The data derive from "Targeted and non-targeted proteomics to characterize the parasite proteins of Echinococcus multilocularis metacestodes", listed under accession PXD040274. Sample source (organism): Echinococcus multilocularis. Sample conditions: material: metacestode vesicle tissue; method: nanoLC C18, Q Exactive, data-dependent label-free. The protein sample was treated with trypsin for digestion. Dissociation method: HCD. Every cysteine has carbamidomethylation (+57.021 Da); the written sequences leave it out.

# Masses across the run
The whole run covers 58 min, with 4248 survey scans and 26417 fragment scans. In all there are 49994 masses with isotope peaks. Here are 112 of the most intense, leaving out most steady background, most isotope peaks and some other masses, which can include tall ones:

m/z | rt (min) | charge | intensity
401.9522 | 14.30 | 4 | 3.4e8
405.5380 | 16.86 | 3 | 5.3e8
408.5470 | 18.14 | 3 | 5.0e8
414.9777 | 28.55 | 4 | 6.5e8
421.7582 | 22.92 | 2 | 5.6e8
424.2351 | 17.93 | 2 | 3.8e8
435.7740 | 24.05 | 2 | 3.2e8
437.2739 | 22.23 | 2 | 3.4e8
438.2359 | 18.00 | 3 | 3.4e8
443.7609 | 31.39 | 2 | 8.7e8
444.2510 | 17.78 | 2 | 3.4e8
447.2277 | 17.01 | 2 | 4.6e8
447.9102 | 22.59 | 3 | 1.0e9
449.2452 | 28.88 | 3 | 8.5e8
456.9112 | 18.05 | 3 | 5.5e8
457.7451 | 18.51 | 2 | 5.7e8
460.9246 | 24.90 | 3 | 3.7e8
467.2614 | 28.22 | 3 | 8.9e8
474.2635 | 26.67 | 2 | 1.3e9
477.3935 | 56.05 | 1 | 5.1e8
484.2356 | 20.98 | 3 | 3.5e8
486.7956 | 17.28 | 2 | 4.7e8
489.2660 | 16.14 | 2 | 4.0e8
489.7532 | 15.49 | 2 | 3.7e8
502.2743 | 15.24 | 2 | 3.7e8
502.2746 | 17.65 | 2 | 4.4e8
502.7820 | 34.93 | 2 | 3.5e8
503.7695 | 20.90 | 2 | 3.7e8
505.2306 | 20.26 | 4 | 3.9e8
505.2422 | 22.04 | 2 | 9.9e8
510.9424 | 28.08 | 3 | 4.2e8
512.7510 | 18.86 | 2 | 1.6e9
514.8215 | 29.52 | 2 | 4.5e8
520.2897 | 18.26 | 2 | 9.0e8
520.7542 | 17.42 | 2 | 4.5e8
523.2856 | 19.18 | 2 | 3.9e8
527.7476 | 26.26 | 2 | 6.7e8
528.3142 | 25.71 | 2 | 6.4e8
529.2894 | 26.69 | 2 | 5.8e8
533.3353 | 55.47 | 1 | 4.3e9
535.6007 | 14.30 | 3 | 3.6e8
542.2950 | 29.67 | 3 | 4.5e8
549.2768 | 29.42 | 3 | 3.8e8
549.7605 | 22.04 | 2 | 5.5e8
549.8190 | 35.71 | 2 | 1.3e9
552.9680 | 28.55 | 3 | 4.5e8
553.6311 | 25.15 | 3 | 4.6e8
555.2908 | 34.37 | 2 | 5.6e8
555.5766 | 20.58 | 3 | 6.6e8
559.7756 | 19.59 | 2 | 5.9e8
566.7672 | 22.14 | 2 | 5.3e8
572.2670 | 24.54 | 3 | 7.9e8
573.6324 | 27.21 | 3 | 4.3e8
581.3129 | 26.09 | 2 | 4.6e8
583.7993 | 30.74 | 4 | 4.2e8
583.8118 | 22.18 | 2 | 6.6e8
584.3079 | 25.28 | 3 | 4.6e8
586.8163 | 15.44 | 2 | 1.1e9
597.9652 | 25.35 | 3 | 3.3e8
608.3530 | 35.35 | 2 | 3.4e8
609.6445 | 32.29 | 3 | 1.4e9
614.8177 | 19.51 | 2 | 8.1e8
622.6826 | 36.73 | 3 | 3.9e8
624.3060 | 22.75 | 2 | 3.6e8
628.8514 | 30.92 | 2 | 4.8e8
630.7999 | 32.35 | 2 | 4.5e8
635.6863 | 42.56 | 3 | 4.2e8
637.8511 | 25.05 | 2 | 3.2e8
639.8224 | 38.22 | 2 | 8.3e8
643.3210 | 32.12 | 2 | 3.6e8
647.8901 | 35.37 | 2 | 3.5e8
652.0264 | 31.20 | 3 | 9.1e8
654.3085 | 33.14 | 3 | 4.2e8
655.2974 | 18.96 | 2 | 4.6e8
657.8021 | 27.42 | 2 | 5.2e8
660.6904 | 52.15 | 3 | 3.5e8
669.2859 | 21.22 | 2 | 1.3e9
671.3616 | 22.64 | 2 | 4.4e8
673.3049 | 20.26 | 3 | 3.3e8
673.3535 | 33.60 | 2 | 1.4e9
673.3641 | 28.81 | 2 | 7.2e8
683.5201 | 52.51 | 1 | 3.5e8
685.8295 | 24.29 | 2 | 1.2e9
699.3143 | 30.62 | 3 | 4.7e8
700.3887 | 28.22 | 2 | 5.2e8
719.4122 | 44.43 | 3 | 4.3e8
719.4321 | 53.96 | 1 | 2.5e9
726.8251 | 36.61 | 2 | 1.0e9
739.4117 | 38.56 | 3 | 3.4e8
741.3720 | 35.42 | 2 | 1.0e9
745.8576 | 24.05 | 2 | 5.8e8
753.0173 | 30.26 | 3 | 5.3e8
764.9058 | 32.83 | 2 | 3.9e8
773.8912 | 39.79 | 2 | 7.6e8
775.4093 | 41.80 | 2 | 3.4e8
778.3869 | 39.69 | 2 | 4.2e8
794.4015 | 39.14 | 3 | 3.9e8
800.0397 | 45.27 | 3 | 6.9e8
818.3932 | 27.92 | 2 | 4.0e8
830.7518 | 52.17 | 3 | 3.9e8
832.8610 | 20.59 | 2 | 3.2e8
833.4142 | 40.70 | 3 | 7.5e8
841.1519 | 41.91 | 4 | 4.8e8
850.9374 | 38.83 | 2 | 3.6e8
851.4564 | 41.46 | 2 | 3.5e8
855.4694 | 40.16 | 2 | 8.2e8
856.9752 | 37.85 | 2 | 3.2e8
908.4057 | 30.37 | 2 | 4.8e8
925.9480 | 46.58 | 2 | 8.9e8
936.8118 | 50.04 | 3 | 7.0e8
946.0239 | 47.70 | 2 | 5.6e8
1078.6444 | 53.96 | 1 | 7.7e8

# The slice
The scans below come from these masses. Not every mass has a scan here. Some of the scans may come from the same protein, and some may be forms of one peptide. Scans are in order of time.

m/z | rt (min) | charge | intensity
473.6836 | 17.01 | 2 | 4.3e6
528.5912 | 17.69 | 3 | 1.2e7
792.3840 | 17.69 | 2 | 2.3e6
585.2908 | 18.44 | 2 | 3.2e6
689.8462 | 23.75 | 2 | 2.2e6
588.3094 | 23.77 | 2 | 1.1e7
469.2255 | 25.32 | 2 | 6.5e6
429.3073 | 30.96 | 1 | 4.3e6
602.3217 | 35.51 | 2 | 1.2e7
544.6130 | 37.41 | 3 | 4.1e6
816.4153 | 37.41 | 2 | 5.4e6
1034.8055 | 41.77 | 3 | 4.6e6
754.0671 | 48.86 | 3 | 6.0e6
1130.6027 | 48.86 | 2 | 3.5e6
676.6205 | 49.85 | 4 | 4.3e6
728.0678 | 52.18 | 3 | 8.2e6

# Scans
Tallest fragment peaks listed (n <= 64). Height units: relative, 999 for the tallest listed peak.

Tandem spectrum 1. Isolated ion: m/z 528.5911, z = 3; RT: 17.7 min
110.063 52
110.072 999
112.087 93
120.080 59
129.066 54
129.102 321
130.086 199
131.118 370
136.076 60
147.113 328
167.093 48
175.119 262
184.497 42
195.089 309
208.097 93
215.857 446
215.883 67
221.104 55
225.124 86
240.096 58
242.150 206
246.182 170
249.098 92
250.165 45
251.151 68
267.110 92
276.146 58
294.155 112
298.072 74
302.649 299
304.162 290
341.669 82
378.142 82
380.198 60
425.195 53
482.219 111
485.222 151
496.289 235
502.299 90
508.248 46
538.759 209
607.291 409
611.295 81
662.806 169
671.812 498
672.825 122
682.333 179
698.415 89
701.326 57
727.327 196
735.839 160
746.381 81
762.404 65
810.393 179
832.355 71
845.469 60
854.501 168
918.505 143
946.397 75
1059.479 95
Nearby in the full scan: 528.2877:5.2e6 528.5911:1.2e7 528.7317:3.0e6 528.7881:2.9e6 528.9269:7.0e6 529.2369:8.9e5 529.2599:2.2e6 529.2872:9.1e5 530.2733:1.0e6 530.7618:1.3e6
Call: LQEHLNMEREER
Posterior probability: 99%
Fragment matches:
110.072 → imm H
112.087 → imm R-NH3
175.119 → y1
208.097 → y3-H2O++
225.124 → b2-NH3
242.150 → b2
249.098 → EH-H2O internal
251.151 → HL internal
267.110 → EH internal
304.162 → y2
425.195 → y6++
482.219 → y7++
508.248 → b4
538.759 → y8++
607.291 → y9++
662.806 → y10-H2O++
671.812 → y10++
701.326 → y5-NH3
727.327 → y11-NH3++
735.839 → y11++
832.355 → y6-NH3
946.397 → y7-NH3
1059.479 → y8-NH3
Looks chimeric with: HGVM[Oxidation]IGAQVK/2 at m/z 528.29, with y1 147.113, b2 195.089, y2 246.182, b3 294.155, y5 502.299, b6 611.295, b7 682.333, b8 810.393, y9 918.505

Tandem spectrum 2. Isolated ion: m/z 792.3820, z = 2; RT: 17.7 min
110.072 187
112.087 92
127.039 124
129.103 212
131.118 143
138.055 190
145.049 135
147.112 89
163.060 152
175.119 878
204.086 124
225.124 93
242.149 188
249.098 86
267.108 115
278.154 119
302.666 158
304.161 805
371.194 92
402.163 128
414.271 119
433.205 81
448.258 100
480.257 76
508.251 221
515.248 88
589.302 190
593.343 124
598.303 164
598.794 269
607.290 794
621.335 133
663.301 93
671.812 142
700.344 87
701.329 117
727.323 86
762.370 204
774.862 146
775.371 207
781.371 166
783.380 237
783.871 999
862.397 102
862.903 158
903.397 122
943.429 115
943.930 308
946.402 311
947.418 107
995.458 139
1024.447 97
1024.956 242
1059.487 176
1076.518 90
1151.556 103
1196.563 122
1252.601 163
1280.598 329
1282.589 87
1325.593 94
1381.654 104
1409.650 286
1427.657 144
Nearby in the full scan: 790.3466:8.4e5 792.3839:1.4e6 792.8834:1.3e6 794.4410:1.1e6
The same neutral mass as scan 1, in a different charge state and at about the same time. Shared peaks include that scan's b2, b4, y1, y2, y9++ and y10++.
Call: LQEHLNMEREER
Posterior probability: 99%
Fragment matches:
110.072 → imm H
112.087 → imm R-NH3
175.119 → y1
225.124 → b2-NH3
242.149 → b2
249.098 → EH-H2O internal
267.108 → EH internal
304.161 → y2
371.194 → b3
433.205 → y3
480.257 → a4
508.251 → b4
589.302 → y4
593.343 → a5
607.290 → y9++
621.335 → b5
663.301 → y10-NH3++
671.812 → y10++
700.344 → y5-H2O
701.329 → y5-NH3
727.323 → y11-NH3++
783.380 → prec-H2O++
783.871 → prec-NH3++
946.402 → y7-NH3
995.458 → b8
1059.487 → y8-NH3
1076.518 → y8
1151.556 → b9
1252.601 → a10
1280.598 → b10
1325.593 → y10-NH3
1381.654 → a11
1409.650 → b11

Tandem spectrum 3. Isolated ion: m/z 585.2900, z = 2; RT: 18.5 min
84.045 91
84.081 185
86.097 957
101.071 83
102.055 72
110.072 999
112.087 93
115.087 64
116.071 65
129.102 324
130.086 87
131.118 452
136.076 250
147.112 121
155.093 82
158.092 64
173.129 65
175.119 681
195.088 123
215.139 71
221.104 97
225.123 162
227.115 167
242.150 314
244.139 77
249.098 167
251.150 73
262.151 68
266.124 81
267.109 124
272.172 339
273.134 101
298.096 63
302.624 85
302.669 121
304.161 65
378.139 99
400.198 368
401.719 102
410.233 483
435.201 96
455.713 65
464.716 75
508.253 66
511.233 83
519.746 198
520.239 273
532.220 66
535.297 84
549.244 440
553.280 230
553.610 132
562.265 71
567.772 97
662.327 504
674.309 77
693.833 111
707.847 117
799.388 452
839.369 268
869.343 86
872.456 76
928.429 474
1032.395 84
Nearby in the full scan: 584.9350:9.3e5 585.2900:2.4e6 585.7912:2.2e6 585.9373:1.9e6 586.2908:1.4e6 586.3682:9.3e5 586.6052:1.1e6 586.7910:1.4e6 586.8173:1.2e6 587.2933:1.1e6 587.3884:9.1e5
Relative to scan 2, this peptide measures about 414.18 Da lighter. Shared peaks include scan 2's b2, b4, y1 and y2. Moved by the same mass, divided by the ion's charge: scan 2's y8 to 662.327 (y5 here), y9++ to 400.198 (y6++ here), y10++ to 464.716 (y7++ here).
Call: LQEHLNMER
Posterior probability: 99%
Fragment matches:
84.045 → imm E-H2O
86.097 → imm L/I
101.071 → imm Q
102.055 → imm E
110.072 → imm H
112.087 → imm R-NH3
158.092 → y1-NH3
175.119 → y1
225.123 → b2-NH3
242.150 → b2
249.098 → EH-H2O internal
251.150 → HL internal
267.109 → EH internal
304.161 → y2
400.198 → y6++
435.201 → y3
455.713 → y7-H2O++
464.716 → y7++
508.253 → b4
519.746 → y8-H2O++
520.239 → y8-NH3++
532.220 → y4-NH3
549.244 → y4
662.327 → y5
799.388 → y6
928.429 → y7

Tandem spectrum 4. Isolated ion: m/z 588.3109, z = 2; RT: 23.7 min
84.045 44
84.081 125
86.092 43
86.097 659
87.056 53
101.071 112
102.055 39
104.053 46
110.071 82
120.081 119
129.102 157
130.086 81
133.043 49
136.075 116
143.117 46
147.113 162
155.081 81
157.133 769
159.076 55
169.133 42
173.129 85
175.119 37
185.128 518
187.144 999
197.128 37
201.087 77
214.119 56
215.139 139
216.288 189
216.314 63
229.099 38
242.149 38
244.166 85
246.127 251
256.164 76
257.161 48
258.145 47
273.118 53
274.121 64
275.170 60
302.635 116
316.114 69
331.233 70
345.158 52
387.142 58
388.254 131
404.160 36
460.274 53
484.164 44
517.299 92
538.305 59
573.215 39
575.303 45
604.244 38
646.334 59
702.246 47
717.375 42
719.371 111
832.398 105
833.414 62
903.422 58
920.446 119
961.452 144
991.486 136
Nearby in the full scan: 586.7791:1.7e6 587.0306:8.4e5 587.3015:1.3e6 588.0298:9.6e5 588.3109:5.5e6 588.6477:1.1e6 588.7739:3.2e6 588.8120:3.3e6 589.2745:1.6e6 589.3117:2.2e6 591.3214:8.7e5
Call: ALASNMAELQK
Posterior probability: 99%
Fragment matches:
84.045 → imm E-H2O
84.081 → imm K-NH3
86.097 → imm L/I
87.056 → imm N
101.071 → imm Q
102.055 → imm E
104.053 → imm M
129.102 → y1-H2O
130.086 → y1-NH3
147.113 → y1
157.133 → a2
159.076 → AS internal
185.128 → b2
201.087 → AE internal
242.149 → LQ internal
256.164 → b3
257.161 → y2-H2O
258.145 → y2-NH3
273.118 → ASN internal
275.170 → y2
388.254 → y3
404.160 → ASNM internal
517.299 → y4
719.371 → y6
833.414 → y7
903.422 → y8-NH3
920.446 → y8
991.486 → y9
Looks chimeric with: TIEDAADEAIK/2 at m/z 588.29, with b2 215.139, y3 331.233, y4 460.274, y5 575.303, y6 646.334, y7 717.375, y8 832.398

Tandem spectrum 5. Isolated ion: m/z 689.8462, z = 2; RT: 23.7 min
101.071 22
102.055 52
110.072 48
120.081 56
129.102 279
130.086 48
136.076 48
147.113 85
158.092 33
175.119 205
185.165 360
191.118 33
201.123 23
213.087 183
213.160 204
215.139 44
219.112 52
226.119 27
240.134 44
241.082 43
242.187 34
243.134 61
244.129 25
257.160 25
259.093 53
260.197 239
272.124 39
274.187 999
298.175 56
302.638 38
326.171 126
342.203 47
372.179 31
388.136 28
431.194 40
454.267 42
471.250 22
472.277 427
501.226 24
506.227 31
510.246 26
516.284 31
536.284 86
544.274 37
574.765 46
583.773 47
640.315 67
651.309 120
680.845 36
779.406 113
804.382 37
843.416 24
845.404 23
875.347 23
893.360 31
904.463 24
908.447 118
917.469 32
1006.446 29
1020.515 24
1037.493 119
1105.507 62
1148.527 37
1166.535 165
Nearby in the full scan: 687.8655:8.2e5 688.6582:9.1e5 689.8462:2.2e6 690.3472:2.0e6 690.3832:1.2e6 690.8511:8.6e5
Call: VLEEEKDFDVR
Posterior probability: 99%
Fragment matches:
102.055 → imm E
120.081 → imm F
158.092 → y1-NH3
175.119 → y1
185.165 → a2
213.160 → b2
215.139 → LE-CO internal
241.082 → EE-H2O internal
243.134 → LE internal
244.129 → KD internal
257.160 → y2-NH3
259.093 → EE internal
274.187 → y2
342.203 → b3
372.179 → LEE internal
388.136 → EEE internal
471.250 → b4
506.227 → KDFD internal
510.246 → y8-H2O++
536.284 → y4
574.765 → y9-H2O++
583.773 → y9++
640.315 → y10++
651.309 → y5
680.845 → prec-H2O++
779.406 → y6
843.416 → b7
908.447 → y7
1037.493 → y8
1105.507 → b9
1148.527 → y9-H2O
1166.535 → y9

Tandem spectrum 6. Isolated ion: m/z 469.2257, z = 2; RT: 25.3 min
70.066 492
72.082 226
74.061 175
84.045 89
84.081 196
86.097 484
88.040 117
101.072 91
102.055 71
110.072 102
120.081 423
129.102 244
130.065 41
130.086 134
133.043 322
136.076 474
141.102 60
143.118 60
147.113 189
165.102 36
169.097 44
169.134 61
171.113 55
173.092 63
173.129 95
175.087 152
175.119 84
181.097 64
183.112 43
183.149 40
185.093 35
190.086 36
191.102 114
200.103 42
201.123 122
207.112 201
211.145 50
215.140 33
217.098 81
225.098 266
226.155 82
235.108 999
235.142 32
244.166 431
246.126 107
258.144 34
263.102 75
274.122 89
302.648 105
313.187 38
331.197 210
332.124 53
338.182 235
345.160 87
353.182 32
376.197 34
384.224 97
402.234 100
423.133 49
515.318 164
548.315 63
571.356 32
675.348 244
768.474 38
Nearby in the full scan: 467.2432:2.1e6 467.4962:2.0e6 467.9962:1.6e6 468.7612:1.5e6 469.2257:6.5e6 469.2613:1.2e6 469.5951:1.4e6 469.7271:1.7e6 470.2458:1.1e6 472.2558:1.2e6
Call: DFCLASPK
Posterior probability: 99%
Fragment matches:
70.066 → imm P
84.081 → imm K-NH3
86.097 → imm L/I
88.040 → a1
120.081 → imm F
129.102 → y1-H2O
130.086 → y1-NH3
133.043 → imm C(cam)
147.113 → y1
185.093 → SP internal
226.155 → y2-H2O
235.108 → a2
244.166 → y2
246.126 → CL-CO internal
263.102 → b2
274.122 → CL internal
313.187 → y3-H2O
331.197 → y3
338.182 → y6++
345.160 → CLA internal
384.224 → y4-H2O
402.234 → y4
423.133 → b3
515.318 → y5
675.348 → y6

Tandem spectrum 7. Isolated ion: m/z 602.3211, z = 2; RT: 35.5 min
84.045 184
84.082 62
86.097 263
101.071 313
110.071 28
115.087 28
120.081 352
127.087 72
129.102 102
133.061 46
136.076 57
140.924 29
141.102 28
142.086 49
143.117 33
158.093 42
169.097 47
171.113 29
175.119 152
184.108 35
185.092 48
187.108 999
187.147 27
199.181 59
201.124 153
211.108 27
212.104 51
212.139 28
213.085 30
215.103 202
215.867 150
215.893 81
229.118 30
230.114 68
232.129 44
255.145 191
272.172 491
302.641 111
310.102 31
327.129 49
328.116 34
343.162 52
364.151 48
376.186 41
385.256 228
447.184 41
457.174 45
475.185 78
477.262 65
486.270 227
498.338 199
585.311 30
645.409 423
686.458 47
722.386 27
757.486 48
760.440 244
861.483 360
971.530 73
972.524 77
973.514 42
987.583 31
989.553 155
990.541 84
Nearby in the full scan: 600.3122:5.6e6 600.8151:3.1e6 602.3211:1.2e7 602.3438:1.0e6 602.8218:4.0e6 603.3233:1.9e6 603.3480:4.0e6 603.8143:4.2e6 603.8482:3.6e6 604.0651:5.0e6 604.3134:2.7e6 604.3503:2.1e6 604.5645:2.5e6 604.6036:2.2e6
Call: DVQTDFLLPR
Posterior probability: 99%
Fragment matches:
84.045 → imm Q-NH3
86.097 → imm L/I
101.071 → imm Q
120.081 → imm F
158.093 → y1-NH3
175.119 → y1
187.108 → a2
212.104 → QT-H2O internal
215.103 → b2
230.114 → QT internal
255.145 → y2-NH3
272.172 → y2
343.162 → b3
364.151 → TDF internal
376.186 → DFL internal
385.256 → y3
486.270 → y8-H2O++
498.338 → y4
645.409 → y5
760.440 → y6
861.483 → y7
971.530 → y8-H2O
972.524 → y8-NH3

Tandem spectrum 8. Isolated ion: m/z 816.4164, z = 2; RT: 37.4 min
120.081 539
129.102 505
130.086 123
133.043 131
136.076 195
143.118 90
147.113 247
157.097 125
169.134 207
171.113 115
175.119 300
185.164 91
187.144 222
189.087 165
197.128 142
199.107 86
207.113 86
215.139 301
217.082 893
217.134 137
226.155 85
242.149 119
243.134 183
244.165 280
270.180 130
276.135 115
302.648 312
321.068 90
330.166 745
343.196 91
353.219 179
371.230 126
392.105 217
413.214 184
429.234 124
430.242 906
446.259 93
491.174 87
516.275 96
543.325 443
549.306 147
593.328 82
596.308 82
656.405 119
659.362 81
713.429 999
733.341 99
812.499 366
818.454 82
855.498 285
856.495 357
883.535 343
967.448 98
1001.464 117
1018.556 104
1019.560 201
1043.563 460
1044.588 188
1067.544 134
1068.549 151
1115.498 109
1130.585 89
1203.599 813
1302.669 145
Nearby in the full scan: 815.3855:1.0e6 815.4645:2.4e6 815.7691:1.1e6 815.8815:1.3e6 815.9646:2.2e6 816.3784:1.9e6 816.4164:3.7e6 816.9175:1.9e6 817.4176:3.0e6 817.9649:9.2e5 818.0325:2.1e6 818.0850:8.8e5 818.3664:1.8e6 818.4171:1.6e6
Call: SELVCCAVGLLPSAR
Posterior probability: 99%
Fragment matches:
129.102 → VG-CO internal
133.043 → imm C(cam)
143.118 → AV-CO internal
157.097 → VG internal
171.113 → AV internal
175.119 → y1
189.087 → a2
215.139 → EL-CO internal
217.082 → b2
243.134 → EL internal
270.180 → VGL internal
321.068 → CC internal
330.166 → b3
392.105 → CCA internal
413.214 → y4-NH3
429.234 → b4
430.242 → y4
491.174 → VCCA internal
543.325 → y5
656.405 → y6
713.429 → y7
812.499 → y8
883.535 → y9
1043.563 → y10
1203.599 → y11
1302.669 → y12

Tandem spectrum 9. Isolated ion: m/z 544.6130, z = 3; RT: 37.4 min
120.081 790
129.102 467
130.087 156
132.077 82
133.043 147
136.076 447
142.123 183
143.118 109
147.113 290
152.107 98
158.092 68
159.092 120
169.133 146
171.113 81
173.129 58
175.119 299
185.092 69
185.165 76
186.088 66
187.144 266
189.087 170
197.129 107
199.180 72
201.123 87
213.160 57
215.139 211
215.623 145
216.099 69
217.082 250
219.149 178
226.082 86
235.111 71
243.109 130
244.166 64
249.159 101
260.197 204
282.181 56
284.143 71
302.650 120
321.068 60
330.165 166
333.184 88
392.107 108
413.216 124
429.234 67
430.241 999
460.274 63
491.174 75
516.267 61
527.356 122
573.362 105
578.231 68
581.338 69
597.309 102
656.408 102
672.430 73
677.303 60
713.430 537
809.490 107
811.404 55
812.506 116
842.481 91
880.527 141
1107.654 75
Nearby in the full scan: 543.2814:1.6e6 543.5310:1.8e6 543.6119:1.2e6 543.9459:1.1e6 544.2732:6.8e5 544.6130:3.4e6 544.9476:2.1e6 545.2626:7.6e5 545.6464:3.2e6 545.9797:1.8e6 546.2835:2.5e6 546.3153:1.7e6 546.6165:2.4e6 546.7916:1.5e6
Same neutral mass as scan 8, at another charge and at about the same time. Shared peaks include that scan's b2, b3, b4, y1, y4, y6 and y7.
Call: SELVCCAVGLLPSAR
Posterior probability: 99%
Fragment matches:
133.043 → imm C(cam)
158.092 → y1-NH3
175.119 → y1
189.087 → a2
215.623 → y4++
217.082 → b2
330.165 → b3
333.184 → y3
392.107 → CCA internal
413.216 → y4-NH3
429.234 → b4
430.241 → y4
491.174 → VCCA internal
656.408 → y6
713.430 → y7

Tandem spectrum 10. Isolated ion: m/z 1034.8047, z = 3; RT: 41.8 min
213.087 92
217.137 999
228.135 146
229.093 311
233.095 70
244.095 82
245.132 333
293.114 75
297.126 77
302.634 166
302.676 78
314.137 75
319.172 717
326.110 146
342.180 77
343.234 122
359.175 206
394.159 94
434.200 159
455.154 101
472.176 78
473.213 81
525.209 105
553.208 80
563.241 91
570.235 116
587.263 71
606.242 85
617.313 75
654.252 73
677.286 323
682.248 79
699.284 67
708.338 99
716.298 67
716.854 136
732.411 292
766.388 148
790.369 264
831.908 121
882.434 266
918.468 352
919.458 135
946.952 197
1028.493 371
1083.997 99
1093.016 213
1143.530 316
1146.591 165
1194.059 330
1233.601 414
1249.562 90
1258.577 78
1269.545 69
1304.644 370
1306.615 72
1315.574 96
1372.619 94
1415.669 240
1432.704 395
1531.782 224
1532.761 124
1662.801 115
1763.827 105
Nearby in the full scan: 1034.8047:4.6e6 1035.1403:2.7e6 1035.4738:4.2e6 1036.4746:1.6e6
Call: MLNNNETTEYETMVQASLDKLNEDGSR
Posterior probability: 99%
Fragment matches:
217.137 → a2
228.135 → LN internal
229.093 → NN internal
233.095 → TM internal
244.095 → NE internal
245.132 → b2
293.114 → EY internal
319.172 → y3
342.180 → LNN internal
359.175 → b3
394.159 → TEY internal
434.200 → y4
472.176 → NNNE internal
473.213 → b4
563.241 → y5
570.235 → b5-NH3
587.263 → b5
617.313 → y11++
677.286 → y6
699.284 → b6-NH3
708.338 → y13-NH3++
716.298 → b6
716.854 → y13++
766.388 → y14++
790.369 → y7
831.908 → y15++
882.434 → y16++
918.468 → y8
946.952 → y17++
1028.493 → y18++
1083.997 → y19-H2O++
1093.016 → y19++
1143.530 → y20++
1194.059 → y21++
1233.601 → y11
1249.562 → y22-H2O++
1258.577 → y22++
1304.644 → y12
1372.619 → y24++
1415.669 → y13-NH3
1432.704 → y13
1531.782 → y14
1662.801 → y15

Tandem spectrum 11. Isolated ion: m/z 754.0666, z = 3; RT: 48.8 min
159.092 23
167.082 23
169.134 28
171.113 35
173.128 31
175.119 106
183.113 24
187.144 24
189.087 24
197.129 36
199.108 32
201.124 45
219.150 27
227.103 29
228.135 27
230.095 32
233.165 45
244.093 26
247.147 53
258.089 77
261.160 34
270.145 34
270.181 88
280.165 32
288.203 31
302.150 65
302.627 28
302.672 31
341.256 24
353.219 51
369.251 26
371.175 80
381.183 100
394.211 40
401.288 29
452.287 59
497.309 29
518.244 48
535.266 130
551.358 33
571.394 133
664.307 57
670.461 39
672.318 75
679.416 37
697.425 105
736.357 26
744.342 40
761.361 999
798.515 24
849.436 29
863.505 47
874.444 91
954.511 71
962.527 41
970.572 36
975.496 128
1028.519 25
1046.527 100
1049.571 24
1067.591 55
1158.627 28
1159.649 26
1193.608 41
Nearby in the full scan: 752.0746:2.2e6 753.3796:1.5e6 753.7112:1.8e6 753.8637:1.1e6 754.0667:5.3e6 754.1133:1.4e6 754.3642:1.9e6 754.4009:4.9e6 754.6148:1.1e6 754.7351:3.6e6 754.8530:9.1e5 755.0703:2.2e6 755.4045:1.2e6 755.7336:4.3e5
Call: LGVVQSLPCLFATLPESCLR
Posterior probability: 99%
Fragment matches:
171.113 → b2
173.128 → SL-CO internal
175.119 → y1
183.113 → SL-H2O internal
199.108 → PE-CO internal
201.124 → SL internal
227.103 → PE internal
228.135 → VQ internal
230.095 → PC-CO internal
233.165 → LF-CO internal
258.089 → PC internal
261.160 → LF internal
270.181 → b3
288.203 → y2
341.256 → a4
369.251 → b4
371.175 → LPC internal
381.183 → y6++
497.309 → b5
518.244 → y4-NH3
535.266 → y4
664.307 → y5
679.416 → b7-H2O
697.425 → b7
744.342 → y6-NH3
761.361 → y6
874.444 → y7
954.511 → b9
975.496 → y8
1028.519 → y9-H2O
1046.527 → y9
1049.571 → b10-H2O
1067.591 → b10
1193.608 → y10

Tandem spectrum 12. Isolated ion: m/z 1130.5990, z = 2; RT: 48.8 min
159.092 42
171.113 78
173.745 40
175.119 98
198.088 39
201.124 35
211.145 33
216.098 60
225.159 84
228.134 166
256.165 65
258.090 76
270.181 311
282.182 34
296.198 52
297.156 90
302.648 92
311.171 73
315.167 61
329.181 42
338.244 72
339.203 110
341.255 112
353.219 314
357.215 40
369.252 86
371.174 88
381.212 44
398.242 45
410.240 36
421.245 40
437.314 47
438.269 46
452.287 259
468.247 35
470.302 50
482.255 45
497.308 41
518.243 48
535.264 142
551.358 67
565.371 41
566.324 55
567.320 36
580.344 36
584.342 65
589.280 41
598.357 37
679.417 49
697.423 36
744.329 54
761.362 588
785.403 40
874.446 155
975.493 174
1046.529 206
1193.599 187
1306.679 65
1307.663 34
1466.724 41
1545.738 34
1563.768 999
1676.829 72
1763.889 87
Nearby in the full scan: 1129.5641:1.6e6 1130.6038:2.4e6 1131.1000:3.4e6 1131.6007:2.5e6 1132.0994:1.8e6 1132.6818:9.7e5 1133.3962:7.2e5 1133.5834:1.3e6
The same neutral mass as scan 11, at another charge and at about the same time. Recurring here: that scan's b7, y1, y4, y6, y7, y8, y9 and y10.
Call: LGVVQSLPCLFATLPESCLR
Posterior probability: 99%
Fragment matches:
171.113 → b2
175.119 → y1
198.088 → QS-H2O internal
201.124 → SL internal
211.145 → LP internal
216.098 → QS internal
228.134 → VQ internal
256.165 → GVV internal
258.090 → PC internal
270.181 → b3
297.156 → VQS-H2O internal
311.171 → QSL-H2O internal
315.167 → VQS internal
329.181 → QSL internal
341.255 → a4
369.252 → b4
371.174 → LPC internal
497.308 → b5
518.243 → y4-NH3
535.264 → y4
566.324 → b6-H2O
567.320 → b6-NH3
584.342 → b6
589.280 → PCLFA internal
679.417 → b7-H2O
697.423 → b7
744.329 → y6-NH3
761.362 → y6
874.446 → y7
975.493 → y8
1046.529 → y9
1193.599 → y10
1306.679 → y11
1466.724 → y12
1563.768 → y13
1763.889 → y15

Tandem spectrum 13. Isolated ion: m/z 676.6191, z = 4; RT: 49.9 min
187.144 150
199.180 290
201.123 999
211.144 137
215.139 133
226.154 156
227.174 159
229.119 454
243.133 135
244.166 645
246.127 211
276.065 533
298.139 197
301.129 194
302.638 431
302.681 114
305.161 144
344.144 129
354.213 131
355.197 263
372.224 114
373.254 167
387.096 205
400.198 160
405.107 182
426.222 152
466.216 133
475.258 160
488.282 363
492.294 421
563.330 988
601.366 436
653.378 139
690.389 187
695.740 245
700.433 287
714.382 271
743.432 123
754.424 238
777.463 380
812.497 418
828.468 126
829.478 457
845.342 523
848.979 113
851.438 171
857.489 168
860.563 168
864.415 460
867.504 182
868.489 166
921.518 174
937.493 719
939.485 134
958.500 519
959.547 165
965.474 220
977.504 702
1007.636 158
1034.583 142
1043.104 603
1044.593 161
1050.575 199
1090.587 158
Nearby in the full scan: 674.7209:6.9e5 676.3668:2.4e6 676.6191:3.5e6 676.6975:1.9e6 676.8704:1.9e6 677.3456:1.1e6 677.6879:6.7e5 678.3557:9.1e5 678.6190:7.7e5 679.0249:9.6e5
Call: VEDCLPLVRPILAFLNHNLDQPK with an M+2 precursor
Posterior probability: 90%
Fragment matches:
201.123 → a2
226.154 → y2-H2O
229.119 → b2
244.166 → y2
344.144 → b3
354.213 → y3-H2O
355.197 → y3-NH3
372.224 → y3
387.096 → EDC-H2O internal
405.107 → EDC internal
426.222 → y7++
695.740 → y18+++
714.382 → y6
851.438 → y7
965.474 → y8
1034.583 → y18-NH3++
1043.104 → y18++

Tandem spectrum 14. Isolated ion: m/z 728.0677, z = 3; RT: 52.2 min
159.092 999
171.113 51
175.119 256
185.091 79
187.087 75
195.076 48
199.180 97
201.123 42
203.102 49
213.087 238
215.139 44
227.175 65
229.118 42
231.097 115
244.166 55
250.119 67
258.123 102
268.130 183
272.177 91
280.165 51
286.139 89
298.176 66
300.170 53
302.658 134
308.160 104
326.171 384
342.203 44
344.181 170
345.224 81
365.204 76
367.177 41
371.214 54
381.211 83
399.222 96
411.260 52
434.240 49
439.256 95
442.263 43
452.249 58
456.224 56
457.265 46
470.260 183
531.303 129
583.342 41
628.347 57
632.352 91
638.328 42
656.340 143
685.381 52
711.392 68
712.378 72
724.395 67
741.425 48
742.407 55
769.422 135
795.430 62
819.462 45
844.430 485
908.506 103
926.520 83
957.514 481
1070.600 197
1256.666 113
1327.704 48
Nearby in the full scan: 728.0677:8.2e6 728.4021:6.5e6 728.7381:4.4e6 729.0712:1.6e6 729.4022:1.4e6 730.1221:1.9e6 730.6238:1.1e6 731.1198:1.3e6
Call: ETILPSTLAWLLDPTWAVR
Posterior probability: 99%
Fragment matches:
159.092 → imm W
171.113 → AV internal
175.119 → y1
185.091 → PS internal
199.180 → IL-CO internal
201.123 → LD-CO internal
203.102 → a2
213.087 → b2-H2O
215.139 → TI internal
227.175 → IL internal
229.118 → LD internal
231.097 → b2
258.123 → AW internal
268.130 → PST-H2O internal
272.177 → WL-CO internal
280.165 → LPS-H2O internal
286.139 → PST internal
298.176 → LPS internal
300.170 → WL internal
326.171 → b3-H2O
342.203 → LLD internal
344.181 → b3
345.224 → y3
365.204 → y6++
399.222 → LPST internal
411.260 → ILPS internal
439.256 → b4-H2O
456.224 → PTWA internal
457.265 → b4
470.260 → PSTLA internal
531.303 → y4
632.352 → y5
656.340 → PSTLAW internal
711.392 → y6-H2O
712.378 → y6-NH3
844.430 → y7
908.506 → b9-H2O
926.520 → b9
957.514 → y8
1070.600 → y9
1256.666 → y10
1327.704 → y11

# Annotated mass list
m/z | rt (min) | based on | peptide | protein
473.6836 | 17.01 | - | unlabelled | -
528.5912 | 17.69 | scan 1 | LQEHLNMEREER | Serine:threonine protein phosphatase 2A 65 kDa (A0A068YJ33)
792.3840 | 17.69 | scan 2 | LQEHLNMEREER | Serine:threonine protein phosphatase 2A 65 kDa (A0A068YJ33)
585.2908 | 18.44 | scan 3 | LQEHLNMER | Serine:threonine protein phosphatase 2A 65 kDa (A0A068YJ33)
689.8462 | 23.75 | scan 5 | VLEEEKDFDVR | Serine:threonine protein phosphatase 2A 65 kDa (A0A068YJ33)
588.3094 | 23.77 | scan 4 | ALASNMAELQK | Serine:threonine protein phosphatase 2A 65 kDa (A0A068YJ33)
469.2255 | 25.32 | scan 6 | DFCLASPK | Serine:threonine protein phosphatase 2A 65 kDa (A0A068YJ33)
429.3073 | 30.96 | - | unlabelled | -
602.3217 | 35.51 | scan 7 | DVQTDFLLPR | Serine:threonine protein phosphatase 2A 65 kDa (A0A068YJ33)
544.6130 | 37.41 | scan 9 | SELVCCAVGLLPSAR | Serine:threonine protein phosphatase 2A 65 kDa (A0A068YJ33)
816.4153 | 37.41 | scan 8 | SELVCCAVGLLPSAR | Serine:threonine protein phosphatase 2A 65 kDa (A0A068YJ33)
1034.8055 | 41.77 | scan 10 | MLNNNETTEYETMVQASLDKLNEDGSR | Serine:threonine protein phosphatase 2A 65 kDa (A0A068YJ33)
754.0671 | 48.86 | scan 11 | LGVVQSLPCLFATLPESCLR | Serine:threonine protein phosphatase 2A 65 kDa (A0A068YJ33)
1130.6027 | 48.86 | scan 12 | LGVVQSLPCLFATLPESCLR | Serine:threonine protein phosphatase 2A 65 kDa (A0A068YJ33)
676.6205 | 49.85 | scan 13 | VEDCLPLVRPILAFLNHNLDQPK with an M+2 precursor | Serine:threonine protein phosphatase 2A 65 kDa (A0A068YJ33)
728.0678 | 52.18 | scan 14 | ETILPSTLAWLLDPTWAVR | Serine:threonine protein phosphatase 2A 65 kDa (A0A068YJ33)

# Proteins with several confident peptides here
- Scans 1, 2, 3, 4, 5, 6, 7, 8, 9, 10, 11, 12, 13 and 14: 11 peptides of Serine:threonine protein phosphatase 2A 65 kDa (EmuJ_001104400, A0A068YJ33). These scans cover residues 256-282, 287-297, 334-363, 366-403, 443-481 and 716-726 of its 806 residues.